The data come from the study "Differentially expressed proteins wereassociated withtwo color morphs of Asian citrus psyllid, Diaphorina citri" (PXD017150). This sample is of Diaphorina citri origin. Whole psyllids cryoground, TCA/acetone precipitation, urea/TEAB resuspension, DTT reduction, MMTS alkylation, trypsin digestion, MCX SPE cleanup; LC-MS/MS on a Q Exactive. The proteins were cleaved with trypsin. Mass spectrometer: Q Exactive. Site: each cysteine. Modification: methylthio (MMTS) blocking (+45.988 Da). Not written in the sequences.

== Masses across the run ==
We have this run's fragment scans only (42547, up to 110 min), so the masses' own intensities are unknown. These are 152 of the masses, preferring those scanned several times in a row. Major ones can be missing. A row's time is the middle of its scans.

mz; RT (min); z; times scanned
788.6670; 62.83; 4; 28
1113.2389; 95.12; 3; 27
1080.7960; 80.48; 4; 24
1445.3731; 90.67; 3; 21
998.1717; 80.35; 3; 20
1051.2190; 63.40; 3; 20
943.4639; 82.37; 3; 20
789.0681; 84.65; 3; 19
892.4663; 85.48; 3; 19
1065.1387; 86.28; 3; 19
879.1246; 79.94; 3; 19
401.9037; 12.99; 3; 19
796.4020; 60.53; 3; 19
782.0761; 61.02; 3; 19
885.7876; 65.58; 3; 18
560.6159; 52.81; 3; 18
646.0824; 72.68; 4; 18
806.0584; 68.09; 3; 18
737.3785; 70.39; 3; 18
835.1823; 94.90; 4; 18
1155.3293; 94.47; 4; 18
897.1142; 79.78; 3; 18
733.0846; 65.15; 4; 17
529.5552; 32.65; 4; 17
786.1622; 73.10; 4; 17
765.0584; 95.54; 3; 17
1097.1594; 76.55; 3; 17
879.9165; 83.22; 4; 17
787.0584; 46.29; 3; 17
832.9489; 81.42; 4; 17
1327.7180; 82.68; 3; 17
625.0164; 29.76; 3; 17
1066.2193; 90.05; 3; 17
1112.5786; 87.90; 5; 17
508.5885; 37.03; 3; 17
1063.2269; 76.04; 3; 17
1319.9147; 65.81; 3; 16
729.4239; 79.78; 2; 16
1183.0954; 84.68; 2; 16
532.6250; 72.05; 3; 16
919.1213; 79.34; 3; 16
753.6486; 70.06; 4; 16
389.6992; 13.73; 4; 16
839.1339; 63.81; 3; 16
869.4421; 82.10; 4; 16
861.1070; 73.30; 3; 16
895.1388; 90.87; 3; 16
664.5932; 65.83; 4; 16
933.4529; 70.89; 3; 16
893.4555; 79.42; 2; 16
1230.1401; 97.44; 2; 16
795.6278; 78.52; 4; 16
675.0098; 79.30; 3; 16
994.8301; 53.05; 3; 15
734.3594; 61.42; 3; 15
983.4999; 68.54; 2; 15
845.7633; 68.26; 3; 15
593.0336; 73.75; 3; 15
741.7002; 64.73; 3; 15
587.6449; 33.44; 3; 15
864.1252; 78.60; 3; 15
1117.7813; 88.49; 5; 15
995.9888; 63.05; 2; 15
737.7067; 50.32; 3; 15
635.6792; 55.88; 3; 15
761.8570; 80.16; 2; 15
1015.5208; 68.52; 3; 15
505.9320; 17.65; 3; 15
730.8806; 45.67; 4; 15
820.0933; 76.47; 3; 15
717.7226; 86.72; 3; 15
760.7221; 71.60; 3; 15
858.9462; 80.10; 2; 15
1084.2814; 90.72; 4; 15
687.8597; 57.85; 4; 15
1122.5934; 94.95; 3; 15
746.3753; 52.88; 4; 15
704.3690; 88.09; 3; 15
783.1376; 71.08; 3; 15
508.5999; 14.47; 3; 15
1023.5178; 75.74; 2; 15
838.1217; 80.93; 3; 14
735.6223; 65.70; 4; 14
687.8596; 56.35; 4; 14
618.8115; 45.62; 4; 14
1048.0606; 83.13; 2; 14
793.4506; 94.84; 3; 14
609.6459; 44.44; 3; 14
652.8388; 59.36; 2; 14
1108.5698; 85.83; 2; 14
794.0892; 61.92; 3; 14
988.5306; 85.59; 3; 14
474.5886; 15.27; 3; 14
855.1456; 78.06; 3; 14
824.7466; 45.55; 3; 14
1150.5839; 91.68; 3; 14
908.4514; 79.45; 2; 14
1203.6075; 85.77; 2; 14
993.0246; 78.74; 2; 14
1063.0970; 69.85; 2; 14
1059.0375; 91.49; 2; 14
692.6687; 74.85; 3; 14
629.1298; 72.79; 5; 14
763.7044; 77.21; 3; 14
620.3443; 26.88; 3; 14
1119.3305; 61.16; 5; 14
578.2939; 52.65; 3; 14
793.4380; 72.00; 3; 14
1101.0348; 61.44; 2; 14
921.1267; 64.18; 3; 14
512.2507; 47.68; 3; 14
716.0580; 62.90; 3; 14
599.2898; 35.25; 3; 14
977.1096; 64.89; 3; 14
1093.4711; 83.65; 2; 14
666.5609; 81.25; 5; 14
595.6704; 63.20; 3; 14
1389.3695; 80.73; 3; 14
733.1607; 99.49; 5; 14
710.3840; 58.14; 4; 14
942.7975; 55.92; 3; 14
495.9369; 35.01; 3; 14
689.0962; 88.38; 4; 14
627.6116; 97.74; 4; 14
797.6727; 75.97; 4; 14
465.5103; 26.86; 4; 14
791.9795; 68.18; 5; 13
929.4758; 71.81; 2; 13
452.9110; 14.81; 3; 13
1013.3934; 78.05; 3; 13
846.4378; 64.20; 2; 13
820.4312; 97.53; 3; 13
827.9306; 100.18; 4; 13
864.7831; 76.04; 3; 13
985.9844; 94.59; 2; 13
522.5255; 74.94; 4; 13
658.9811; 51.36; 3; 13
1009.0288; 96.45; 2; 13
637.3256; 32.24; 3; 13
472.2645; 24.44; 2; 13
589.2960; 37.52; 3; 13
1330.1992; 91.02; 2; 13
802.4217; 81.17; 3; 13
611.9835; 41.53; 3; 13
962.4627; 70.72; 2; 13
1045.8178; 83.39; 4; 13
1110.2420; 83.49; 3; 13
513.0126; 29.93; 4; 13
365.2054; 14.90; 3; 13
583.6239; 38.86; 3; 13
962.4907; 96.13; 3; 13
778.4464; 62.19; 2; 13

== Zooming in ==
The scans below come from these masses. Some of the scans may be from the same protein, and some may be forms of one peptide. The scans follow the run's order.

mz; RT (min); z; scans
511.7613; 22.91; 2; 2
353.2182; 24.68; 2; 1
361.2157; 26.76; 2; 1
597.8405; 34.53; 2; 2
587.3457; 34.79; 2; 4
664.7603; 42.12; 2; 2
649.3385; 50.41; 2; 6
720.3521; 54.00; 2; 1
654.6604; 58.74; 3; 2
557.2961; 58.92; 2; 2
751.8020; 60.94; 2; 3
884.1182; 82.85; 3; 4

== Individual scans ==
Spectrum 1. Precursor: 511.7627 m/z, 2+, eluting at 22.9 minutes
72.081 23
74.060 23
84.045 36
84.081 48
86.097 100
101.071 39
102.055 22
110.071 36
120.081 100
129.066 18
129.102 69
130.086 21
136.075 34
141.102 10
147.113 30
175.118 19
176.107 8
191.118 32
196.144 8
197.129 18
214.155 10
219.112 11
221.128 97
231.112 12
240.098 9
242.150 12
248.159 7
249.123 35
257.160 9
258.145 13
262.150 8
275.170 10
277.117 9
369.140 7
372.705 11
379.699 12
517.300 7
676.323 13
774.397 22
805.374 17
Ion assignments: y1 147.113, y2 275.170, y4 517.300, y6 774.397, b2 249.123, y1-H2O 129.102, y1-NH3 130.086, y2-H2O 257.160, y2-NH3 258.145, b2-H2O 231.112, a1 74.060, a2 221.128, internal-LQ-CO 214.155, internal-LQ 242.150, internal-FE 277.117, E-H2O immonium 84.045, K-NH3 immonium 84.081, L/I immonium 86.097, Q immonium 101.071, E immonium 102.055, F immonium 120.081
Rank 1: TFEQELQK (confidence 98%)
Source protein: Uncharacterized protein LOC108252709 isoform X1 (LOC108252709, A0A1S4EET8)

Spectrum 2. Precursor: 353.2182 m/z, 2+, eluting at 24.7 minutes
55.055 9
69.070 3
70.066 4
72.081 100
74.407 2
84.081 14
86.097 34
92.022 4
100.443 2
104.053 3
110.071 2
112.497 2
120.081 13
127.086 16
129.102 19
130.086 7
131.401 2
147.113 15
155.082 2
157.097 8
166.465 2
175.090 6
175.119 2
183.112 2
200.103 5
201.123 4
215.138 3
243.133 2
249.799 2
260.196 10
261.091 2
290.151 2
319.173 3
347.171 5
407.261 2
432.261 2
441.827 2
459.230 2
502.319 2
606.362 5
Ion assignments: y1 147.113, y2 260.196, y3 407.261, y6 606.362, b2 157.097, y1-NH3 130.086, a2 129.102, internal-GAA 200.103, internal-AAF 290.151, internal-GAAF 347.171, V immonium 72.081, K-NH3 immonium 84.081, L/I immonium 86.097, F immonium 120.081
Rank 1: VGAAFLK (confidence 98%)
Source protein: Aspartate aminotransferase, mitochondrial (LOC103520387, A0A3Q0JFS4)

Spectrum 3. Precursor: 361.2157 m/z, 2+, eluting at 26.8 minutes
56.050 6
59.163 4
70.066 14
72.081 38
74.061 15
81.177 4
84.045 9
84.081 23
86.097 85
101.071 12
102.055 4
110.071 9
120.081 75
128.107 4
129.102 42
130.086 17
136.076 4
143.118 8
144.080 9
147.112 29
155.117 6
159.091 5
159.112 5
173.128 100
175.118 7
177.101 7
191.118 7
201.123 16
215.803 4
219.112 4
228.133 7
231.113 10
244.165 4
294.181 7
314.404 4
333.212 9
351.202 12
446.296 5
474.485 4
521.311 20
Ion assignments: y1 147.112, y2 294.181, y3 351.202, y5 521.311, b2 201.123, y1-H2O 129.102, y1-NH3 130.086, a1 74.061, a2 173.128, internal-GLG 228.133, V immonium 72.081, K-NH3 immonium 84.081, L/I immonium 86.097, F immonium 120.081
Rank 1: TVGLGFK (confidence 95%)
Source protein: Small ribosomal subunit protein uS17 (LOC103508035, A0A1S3CZ68)

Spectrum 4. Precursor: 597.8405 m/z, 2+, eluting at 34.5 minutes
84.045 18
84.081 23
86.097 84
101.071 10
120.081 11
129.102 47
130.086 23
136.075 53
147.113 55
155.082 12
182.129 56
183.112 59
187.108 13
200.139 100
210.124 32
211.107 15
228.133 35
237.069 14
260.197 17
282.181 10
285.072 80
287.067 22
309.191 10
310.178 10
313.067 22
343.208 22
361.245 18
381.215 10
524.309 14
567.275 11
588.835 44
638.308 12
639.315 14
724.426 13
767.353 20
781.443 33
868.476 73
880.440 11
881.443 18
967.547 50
Ion assignments: y1 147.113, y2 260.197, y3 361.245, y4 524.309, y6 724.426, y7 781.443, y8 868.476, y9 967.547, b2 228.133, y1-H2O 129.102, y1-NH3 130.086, b2-H2O 210.124, b2-NH3 211.107, b3-H2O 309.191, b3-NH3 310.178, a1 101.071, a2 200.139, p-H2O(2+) 588.835, internal-VS 187.108, Q-NH3 immonium 84.045, K-NH3 immonium 84.081, L/I immonium 86.097, Y immonium 136.075
Rank 1: QVVSGSLYTIK (confidence 99%)
Source protein: Cystatin-C-like isoform X1 (LOC103517987, A0A1S4ELU2)
Probably co-isolated: CYIEAGEYAK, charge 2, m/z 596.75; its peaks: b2 313.067, y3 381.215, y5 567.275, y7 767.353, y8 880.440

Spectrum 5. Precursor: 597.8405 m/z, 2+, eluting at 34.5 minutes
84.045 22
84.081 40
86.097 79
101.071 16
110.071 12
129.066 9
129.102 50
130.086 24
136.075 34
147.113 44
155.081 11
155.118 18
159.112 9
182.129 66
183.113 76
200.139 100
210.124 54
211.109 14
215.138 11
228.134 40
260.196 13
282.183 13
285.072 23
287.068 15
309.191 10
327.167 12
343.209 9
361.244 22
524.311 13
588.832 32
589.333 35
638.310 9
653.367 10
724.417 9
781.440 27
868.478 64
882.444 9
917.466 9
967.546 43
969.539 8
Same precursor as scan 4 and at about the same time. The peaks in common include scan 4's y1, y2, y3, y4, y6, y7, y8 and y9.
Ion assignments: y1 147.113, y2 260.196, y3 361.244, y4 524.311, y6 724.417, y7 781.440, y8 868.478, y9 967.546, b2 228.134, y1-H2O 129.102, y1-NH3 130.086, b2-H2O 210.124, b2-NH3 211.109, b3-H2O 309.191, b7-H2O 653.367, b9-H2O 917.466, a1 101.071, a2 200.139, p-H2O(2+) 588.832, p-NH3(2+) 589.333, internal-TI 215.138, Q-NH3 immonium 84.045, K-NH3 immonium 84.081, L/I immonium 86.097, Y immonium 136.075
Rank 1: QVVSGSLYTIK (confidence 99%)
Source protein: Cystatin-C-like isoform X1 (LOC103517987, A0A1S4ELU2)

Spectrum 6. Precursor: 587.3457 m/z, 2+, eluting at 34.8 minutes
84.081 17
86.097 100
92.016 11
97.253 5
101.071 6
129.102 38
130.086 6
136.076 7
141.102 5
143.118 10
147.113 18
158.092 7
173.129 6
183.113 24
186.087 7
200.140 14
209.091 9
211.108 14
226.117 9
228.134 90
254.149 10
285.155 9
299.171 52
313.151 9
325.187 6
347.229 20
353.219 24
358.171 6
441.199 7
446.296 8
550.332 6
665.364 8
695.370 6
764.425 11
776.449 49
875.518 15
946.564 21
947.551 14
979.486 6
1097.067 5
Ion assignments: nothing assigned
Rank 1: no reliable match

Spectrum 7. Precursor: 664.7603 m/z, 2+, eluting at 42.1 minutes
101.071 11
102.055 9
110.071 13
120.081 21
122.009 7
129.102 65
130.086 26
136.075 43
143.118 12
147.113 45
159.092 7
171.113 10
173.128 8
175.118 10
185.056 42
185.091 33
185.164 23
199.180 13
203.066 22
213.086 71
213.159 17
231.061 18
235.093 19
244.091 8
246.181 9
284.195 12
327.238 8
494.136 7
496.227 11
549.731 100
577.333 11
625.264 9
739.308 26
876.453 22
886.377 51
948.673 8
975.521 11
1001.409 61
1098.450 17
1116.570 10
Ion assignments: y1 147.113, y2 246.181, y4 496.227, y5 625.264, y6 739.308, y7 886.377, y8 1001.409, y9 1098.450, y9(2+) 549.731, b2 231.061, y1-H2O 129.102, y1-NH3 130.086, a2 203.066, internal-DP-CO 185.091, internal-DP 213.086, internal-NE 244.091, internal-NECT 494.136, E immonium 102.055, F immonium 120.081
Rank 1: DDPDFNECTVK (confidence 99%)
Source protein: Cystatin-C-like isoform X1 (LOC103517987, A0A1S4ELU2)
Probably co-isolated: LGLAVGQNPGYLK, charge 2, m/z 665.38; its peaks: b2 171.113, b3 284.195, y5 577.333, y8 876.453, y9 975.521

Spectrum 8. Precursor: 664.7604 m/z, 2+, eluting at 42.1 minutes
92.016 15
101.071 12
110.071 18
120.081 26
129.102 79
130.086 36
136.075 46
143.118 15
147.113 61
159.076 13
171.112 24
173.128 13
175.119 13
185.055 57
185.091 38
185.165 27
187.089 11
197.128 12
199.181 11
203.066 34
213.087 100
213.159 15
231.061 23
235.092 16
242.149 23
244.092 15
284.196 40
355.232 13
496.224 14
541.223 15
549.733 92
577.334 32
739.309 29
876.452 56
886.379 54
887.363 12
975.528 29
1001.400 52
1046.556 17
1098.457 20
The same precursor as scan 7 and at about the same time. Shared peaks include that scan's b2, y1, y4, y6, y7, y8, y9 and y9(2+).
Ion assignments: y1 147.113, y4 496.224, y6 739.309, y7 886.379, y8 1001.400, y9 1098.457, y9(2+) 549.733, b2 231.061, y1-H2O 129.102, y1-NH3 130.086, y9-NH3(2+) 541.223, a2 203.066, F immonium 120.081
Rank 1: DDPDFNECTVK (confidence 99%)
Source protein: Cystatin-C-like isoform X1 (LOC103517987, A0A1S4ELU2)
Probably co-isolated: LGLAVGQNPGYLK, charge 2, m/z 665.38; its peaks: b2 171.112, b3 284.196, b4 355.232, y5 577.334, y8 876.452, y9 975.528, y10 1046.556

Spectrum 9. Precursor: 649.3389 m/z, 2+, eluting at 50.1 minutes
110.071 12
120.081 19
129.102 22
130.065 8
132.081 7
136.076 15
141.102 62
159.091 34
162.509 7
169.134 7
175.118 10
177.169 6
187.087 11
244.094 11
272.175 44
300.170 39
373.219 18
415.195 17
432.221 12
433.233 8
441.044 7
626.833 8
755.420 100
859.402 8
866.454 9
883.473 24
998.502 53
Ion assignments: y1 175.118, y2 272.175, y3 373.219, y6 755.420, y7 883.473, y8 998.502, b2 300.170, b3 415.195, y7-NH3 866.454, y7-H2O(2+) 433.233, internal-DQ 244.094, W immonium 159.091
Rank 1: IWDQPWVTPR (confidence 99%)
Source protein: Cystatin-C-like isoform X1 (LOC103517987, A0A1S4ELU2)

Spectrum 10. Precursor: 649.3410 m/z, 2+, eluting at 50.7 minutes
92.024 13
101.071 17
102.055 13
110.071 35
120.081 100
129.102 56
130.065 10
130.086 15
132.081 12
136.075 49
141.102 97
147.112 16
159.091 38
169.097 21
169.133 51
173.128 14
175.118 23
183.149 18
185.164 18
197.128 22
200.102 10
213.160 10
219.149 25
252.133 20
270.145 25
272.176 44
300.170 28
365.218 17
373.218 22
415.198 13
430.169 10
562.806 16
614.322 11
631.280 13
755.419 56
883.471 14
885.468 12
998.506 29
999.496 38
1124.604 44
The same precursor as scan 9. The peaks in common include that scan's b2, b3, y1, y2, y3, y6, y7 and y8.
Ion assignments: y1 175.118, y2 272.176, y3 373.218, y6 755.419, y7 883.471, y8 998.506, b2 300.170, b3 415.198, internal-WDQ 430.169, Q immonium 101.071, W immonium 159.091
Rank 1: IWDQPWVTPR (confidence 99%)
Source protein: Cystatin-C-like isoform X1 (LOC103517987, A0A1S4ELU2)

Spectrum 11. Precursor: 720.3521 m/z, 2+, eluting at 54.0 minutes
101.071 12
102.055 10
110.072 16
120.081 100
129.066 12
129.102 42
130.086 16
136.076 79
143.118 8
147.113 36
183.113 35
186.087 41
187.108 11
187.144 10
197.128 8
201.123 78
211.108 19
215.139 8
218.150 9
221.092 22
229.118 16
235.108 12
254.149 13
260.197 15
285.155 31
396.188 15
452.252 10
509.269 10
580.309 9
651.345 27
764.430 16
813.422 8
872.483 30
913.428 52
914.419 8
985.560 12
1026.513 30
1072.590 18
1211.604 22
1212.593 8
Ion assignments: y1 147.113, y2 218.150, y4 452.252, y5 580.309, y6 651.345, y7 764.430, y8 913.428, y9 1026.513, b2 229.118, y1-H2O 129.102, y1-NH3 130.086, b2-H2O 211.108, b4-H2O 396.188, b5-H2O 509.269, a1 102.055, a2 201.123, internal-GQ 186.087, internal-SF 235.108, internal-VGQ 285.155, Q immonium 101.071, F immonium 120.081
Rank 1: EVGQLCLAQSFAK (confidence 99%)
Source protein: Aspartate aminotransferase, mitochondrial (LOC103520387, A0A3Q0JFS4)

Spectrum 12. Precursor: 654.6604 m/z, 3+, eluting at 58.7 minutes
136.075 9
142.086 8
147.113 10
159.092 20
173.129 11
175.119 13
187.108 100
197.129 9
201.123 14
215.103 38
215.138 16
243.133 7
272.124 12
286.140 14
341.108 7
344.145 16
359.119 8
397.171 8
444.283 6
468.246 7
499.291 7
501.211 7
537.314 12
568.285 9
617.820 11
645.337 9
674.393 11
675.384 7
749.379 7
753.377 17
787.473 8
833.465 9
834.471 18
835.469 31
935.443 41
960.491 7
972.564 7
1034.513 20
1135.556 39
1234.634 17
Ion assignments: y1 147.113, y4 444.283, y6 749.379, y8 935.443, y9 1034.513, y10 1135.556, y10(2+) 568.285, y11 1234.634, y11(2+) 617.820, y14(2+) 753.377, b2 215.103, b3 344.145, a2 187.108, internal-VT-CO 173.129, internal-VT 201.123, internal-EI-CO 215.138, internal-EI 243.133, internal-GDV 272.124, internal-IGD 286.140
Rank 1: DVEIGDVVTVGECRPLSK (confidence 99%)
Source protein: Small ribosomal subunit protein uS17 (LOC103508035, A0A1S3CZ68)

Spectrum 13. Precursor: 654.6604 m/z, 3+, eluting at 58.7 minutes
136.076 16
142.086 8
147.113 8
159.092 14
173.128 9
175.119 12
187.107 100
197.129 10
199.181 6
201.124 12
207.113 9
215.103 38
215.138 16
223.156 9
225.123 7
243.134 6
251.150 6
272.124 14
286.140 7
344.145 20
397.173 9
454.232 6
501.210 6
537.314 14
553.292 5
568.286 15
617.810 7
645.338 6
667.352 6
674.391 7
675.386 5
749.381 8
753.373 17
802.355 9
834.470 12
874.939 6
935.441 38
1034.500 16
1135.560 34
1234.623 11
The same precursor as scan 12 and at about the same time. Shared peaks include that scan's y6, y8, y9, y10, y10(2+), y11, y11(2+) and y14(2+).
Ion assignments: y1 147.113, y6 749.381, y8 935.441, y9 1034.500, y10 1135.560, y10(2+) 568.286, y11 1234.623, y11(2+) 617.810, y12(2+) 667.352, y14(2+) 753.373, b2 215.103, b3 344.145, a2 187.107, internal-VT-CO 173.128, internal-VT 201.124, internal-EI-CO 215.138, internal-EI-H2O 225.123, internal-EI 243.134, internal-GDV 272.124, internal-IGD 286.140
Rank 1: DVEIGDVVTVGECRPLSK (confidence 99%)
Source protein: Small ribosomal subunit protein uS17 (LOC103508035, A0A1S3CZ68)

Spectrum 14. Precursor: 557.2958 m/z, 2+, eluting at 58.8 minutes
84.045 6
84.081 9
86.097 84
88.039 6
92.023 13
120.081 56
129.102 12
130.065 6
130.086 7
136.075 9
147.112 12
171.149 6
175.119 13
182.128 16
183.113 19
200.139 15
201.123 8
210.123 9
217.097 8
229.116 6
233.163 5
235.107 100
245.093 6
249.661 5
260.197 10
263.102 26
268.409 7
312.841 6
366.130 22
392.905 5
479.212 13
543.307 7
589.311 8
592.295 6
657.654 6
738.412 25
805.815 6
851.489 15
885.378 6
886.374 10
Ion assignments: y1 147.112, y2 260.197, y6 738.412, y7 851.489, b2 263.102, y1-H2O 129.102, y1-NH3 130.086, b2-H2O 245.093, a1 88.039, a2 235.107, internal-IS-H2O 183.113, internal-IS 201.123, internal-DL 229.116, internal-SYD 366.130, internal-ISYD 479.212, K-NH3 immonium 84.081, L/I immonium 86.097, F immonium 120.081, Y immonium 136.075
Rank 1: DFISYDLIK (confidence 70%); or something unlisted (confidence 30%)
Source protein: Uncharacterized protein LOC108252709 isoform X1 (LOC108252709, A0A1S4EET8), if the peptide is right

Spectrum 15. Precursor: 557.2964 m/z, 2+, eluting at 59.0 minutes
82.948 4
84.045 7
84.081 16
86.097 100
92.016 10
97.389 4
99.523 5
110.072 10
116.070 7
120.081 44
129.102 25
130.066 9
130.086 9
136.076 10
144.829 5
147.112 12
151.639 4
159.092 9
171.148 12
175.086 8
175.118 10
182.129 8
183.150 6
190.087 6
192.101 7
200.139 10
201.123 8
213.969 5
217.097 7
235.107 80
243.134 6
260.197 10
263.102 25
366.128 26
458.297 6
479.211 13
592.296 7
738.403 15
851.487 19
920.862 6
Ion assignments: y1 147.112, y2 260.197, y6 738.403, y7 851.487, b2 263.102, y1-H2O 129.102, y1-NH3 130.086, a2 235.107, internal-IS 201.123, internal-SYD 366.128, internal-ISYD 479.211, K-NH3 immonium 84.081, L/I immonium 86.097, F immonium 120.081, Y immonium 136.076
Rank 1: DFISYDLIK (confidence 75%); or something unlisted (confidence 25%)
Source protein: Uncharacterized protein LOC108252709 isoform X1 (LOC108252709, A0A1S4EET8), if the peptide is right

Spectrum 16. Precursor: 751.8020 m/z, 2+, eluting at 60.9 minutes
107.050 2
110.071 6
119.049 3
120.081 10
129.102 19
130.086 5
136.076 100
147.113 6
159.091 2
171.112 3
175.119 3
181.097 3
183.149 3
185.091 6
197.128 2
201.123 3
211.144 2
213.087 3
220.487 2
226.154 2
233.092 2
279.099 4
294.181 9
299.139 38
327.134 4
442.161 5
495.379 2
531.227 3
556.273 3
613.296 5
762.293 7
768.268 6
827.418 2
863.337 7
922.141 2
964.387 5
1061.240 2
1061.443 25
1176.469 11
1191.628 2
Ion assignments: y1 147.113, y2 294.181, y4 556.273, y5 613.296, y6 762.293, y7 863.337, y8 964.387, y9 1061.443, y9(2+) 531.227, y10 1176.469, b2 327.134, b3 442.161, y1-H2O 129.102, y1-NH3 130.086, a2 299.139, internal-DP-CO 185.091, internal-DP 213.087, internal-YD 279.099, F immonium 120.081, Y immonium 136.076
Rank 1: YYDPTTCGFDFK (confidence 99%)
Source protein: Aspartate aminotransferase, mitochondrial (LOC103520387, A0A3Q0JFS4)

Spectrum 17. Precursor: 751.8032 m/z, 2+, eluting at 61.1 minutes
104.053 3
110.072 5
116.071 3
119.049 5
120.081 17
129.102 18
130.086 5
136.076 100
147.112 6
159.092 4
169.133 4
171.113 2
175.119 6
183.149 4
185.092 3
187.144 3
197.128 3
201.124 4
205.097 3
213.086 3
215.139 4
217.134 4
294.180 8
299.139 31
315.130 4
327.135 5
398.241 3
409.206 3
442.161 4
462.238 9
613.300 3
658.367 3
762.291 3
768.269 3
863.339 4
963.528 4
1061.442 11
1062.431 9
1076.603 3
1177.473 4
Same precursor as scan 16 and at about the same time. Shared peaks include scan 16's b2, b3, y1, y2, y5, y6, y7 and y9.
Ion assignments: y1 147.112, y2 294.180, y3 409.206, y5 613.300, y6 762.291, y7 863.339, y9 1061.442, b2 327.135, b3 442.161, y1-H2O 129.102, y1-NH3 130.086, a2 299.139, internal-DP-CO 185.092, internal-GF 205.097, internal-DP 213.086, F immonium 120.081, Y immonium 136.076
Rank 1: YYDPTTCGFDFK (confidence 99%)
Source protein: Aspartate aminotransferase, mitochondrial (LOC103520387, A0A3Q0JFS4)

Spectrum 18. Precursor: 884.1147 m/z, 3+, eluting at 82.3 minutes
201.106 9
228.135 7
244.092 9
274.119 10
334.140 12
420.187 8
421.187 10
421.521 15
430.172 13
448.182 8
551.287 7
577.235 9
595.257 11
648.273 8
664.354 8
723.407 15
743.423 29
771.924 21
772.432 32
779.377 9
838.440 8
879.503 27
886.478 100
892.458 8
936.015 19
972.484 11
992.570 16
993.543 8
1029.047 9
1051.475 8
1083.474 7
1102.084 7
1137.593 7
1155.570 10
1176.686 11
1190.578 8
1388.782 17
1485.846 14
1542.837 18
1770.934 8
Ion assignments: y6 723.407, y8 879.503, y9 992.570, y11 1176.686, y13 1388.782, y14 1485.846, y14(2+) 743.423, y15 1542.837, y15(2+) 771.924, y17 1770.934, y21(2+) 1102.084, b4 448.182, b5 595.257, b3-H2O 244.092, b4-H2O 430.172, b5-H2O 577.235, b6-H2O 648.273, a4 420.187, internal-SW 274.119, internal-FAD 334.140, internal-SWF 421.187, y15(2+) M+1 772.432
Rank 1: SSSWFADVPMGPPDAILGVTEAFKK (confidence 90%)
Source protein: Aspartate aminotransferase, mitochondrial (LOC103520387, A0A3Q0JFS4)

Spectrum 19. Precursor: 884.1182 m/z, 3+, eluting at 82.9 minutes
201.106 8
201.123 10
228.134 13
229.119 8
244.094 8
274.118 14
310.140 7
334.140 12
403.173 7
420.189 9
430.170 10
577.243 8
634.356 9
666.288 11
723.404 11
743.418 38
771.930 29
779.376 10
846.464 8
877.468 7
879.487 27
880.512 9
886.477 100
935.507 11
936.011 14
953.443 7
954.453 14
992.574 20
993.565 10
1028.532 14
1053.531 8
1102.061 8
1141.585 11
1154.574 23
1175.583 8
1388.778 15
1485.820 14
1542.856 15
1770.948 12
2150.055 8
The same precursor as scan 18. Recurring here: scan 18's y9, y13, y14, y14(2+), y15, y15(2+), y17 and y21(2+).
Ion assignments: y6 723.404, y8 879.487, y9 992.574, y13 1388.778, y14 1485.820, y14(2+) 743.418, y15 1542.856, y15(2+) 771.930, y17 1770.948, y18(2+) 935.507, y20(2+) 1028.532, y21(2+) 1102.061, b6 666.288, y17-NH3(2+) 877.468, b3-H2O 244.094, b4-H2O 430.170, b5-H2O 577.243, internal-VT 201.123, internal-SW 274.118, internal-PPD 310.140, internal-FAD 334.140, y18(2+) M+1 936.011
Rank 1: SSSWFADVPMGPPDAILGVTEAFKK (confidence 90%)
Source protein: Aspartate aminotransferase, mitochondrial (LOC103520387, A0A3Q0JFS4)

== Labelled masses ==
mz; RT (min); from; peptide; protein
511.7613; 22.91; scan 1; TFEQELQK; Uncharacterized protein LOC108252709 isoform X1 (A0A1S4EET8)
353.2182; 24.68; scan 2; VGAAFLK; Aspartate aminotransferase, mitochondrial (A0A3Q0JFS4)
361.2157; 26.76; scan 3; TVGLGFK; Small ribosomal subunit protein uS17 (A0A1S3CZ68)
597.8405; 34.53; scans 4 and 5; QVVSGSLYTIK; Cystatin-C-like isoform X1 (A0A1S4ELU2)
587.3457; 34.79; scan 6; unassigned; -
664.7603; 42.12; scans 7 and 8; DDPDFNECTVK; Cystatin-C-like isoform X1 (A0A1S4ELU2)
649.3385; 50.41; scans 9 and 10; IWDQPWVTPR; Cystatin-C-like isoform X1 (A0A1S4ELU2)
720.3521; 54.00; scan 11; EVGQLCLAQSFAK; Aspartate aminotransferase, mitochondrial (A0A3Q0JFS4)
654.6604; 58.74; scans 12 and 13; DVEIGDVVTVGECRPLSK; Small ribosomal subunit protein uS17 (A0A1S3CZ68)
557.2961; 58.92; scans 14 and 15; DFISYDLIK (uncertain); Uncharacterized protein LOC108252709 isoform X1 (A0A1S4EET8), if the peptide is right
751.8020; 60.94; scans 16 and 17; YYDPTTCGFDFK; Aspartate aminotransferase, mitochondrial (A0A3Q0JFS4)
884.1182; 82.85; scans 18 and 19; SSSWFADVPMGPPDAILGVTEAFKK; Aspartate aminotransferase, mitochondrial (A0A3Q0JFS4)

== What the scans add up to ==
- Scans 2, 11, 16, 17, 18 and 19: 4 peptides of Aspartate aminotransferase, mitochondrial (LOC103520387, A0A3Q0JFS4). These scans cover residues 33-57, 144-150, 185-196 and 271-283 of its 380 residues.
- Scans 3, 12 and 13: 2 peptides of Small ribosomal subunit protein uS17 (LOC103508035, A0A1S3CZ68). These scans cover residues 33-39 and 113-130 of its 152 residues.
- Scans 4, 5, 7, 8, 9 and 10: 3 peptides of Cystatin-C-like isoform X1 (LOC103517987, A0A1S4ELU2). These scans cover residues 72-82 and 105-125 of its 150 residues.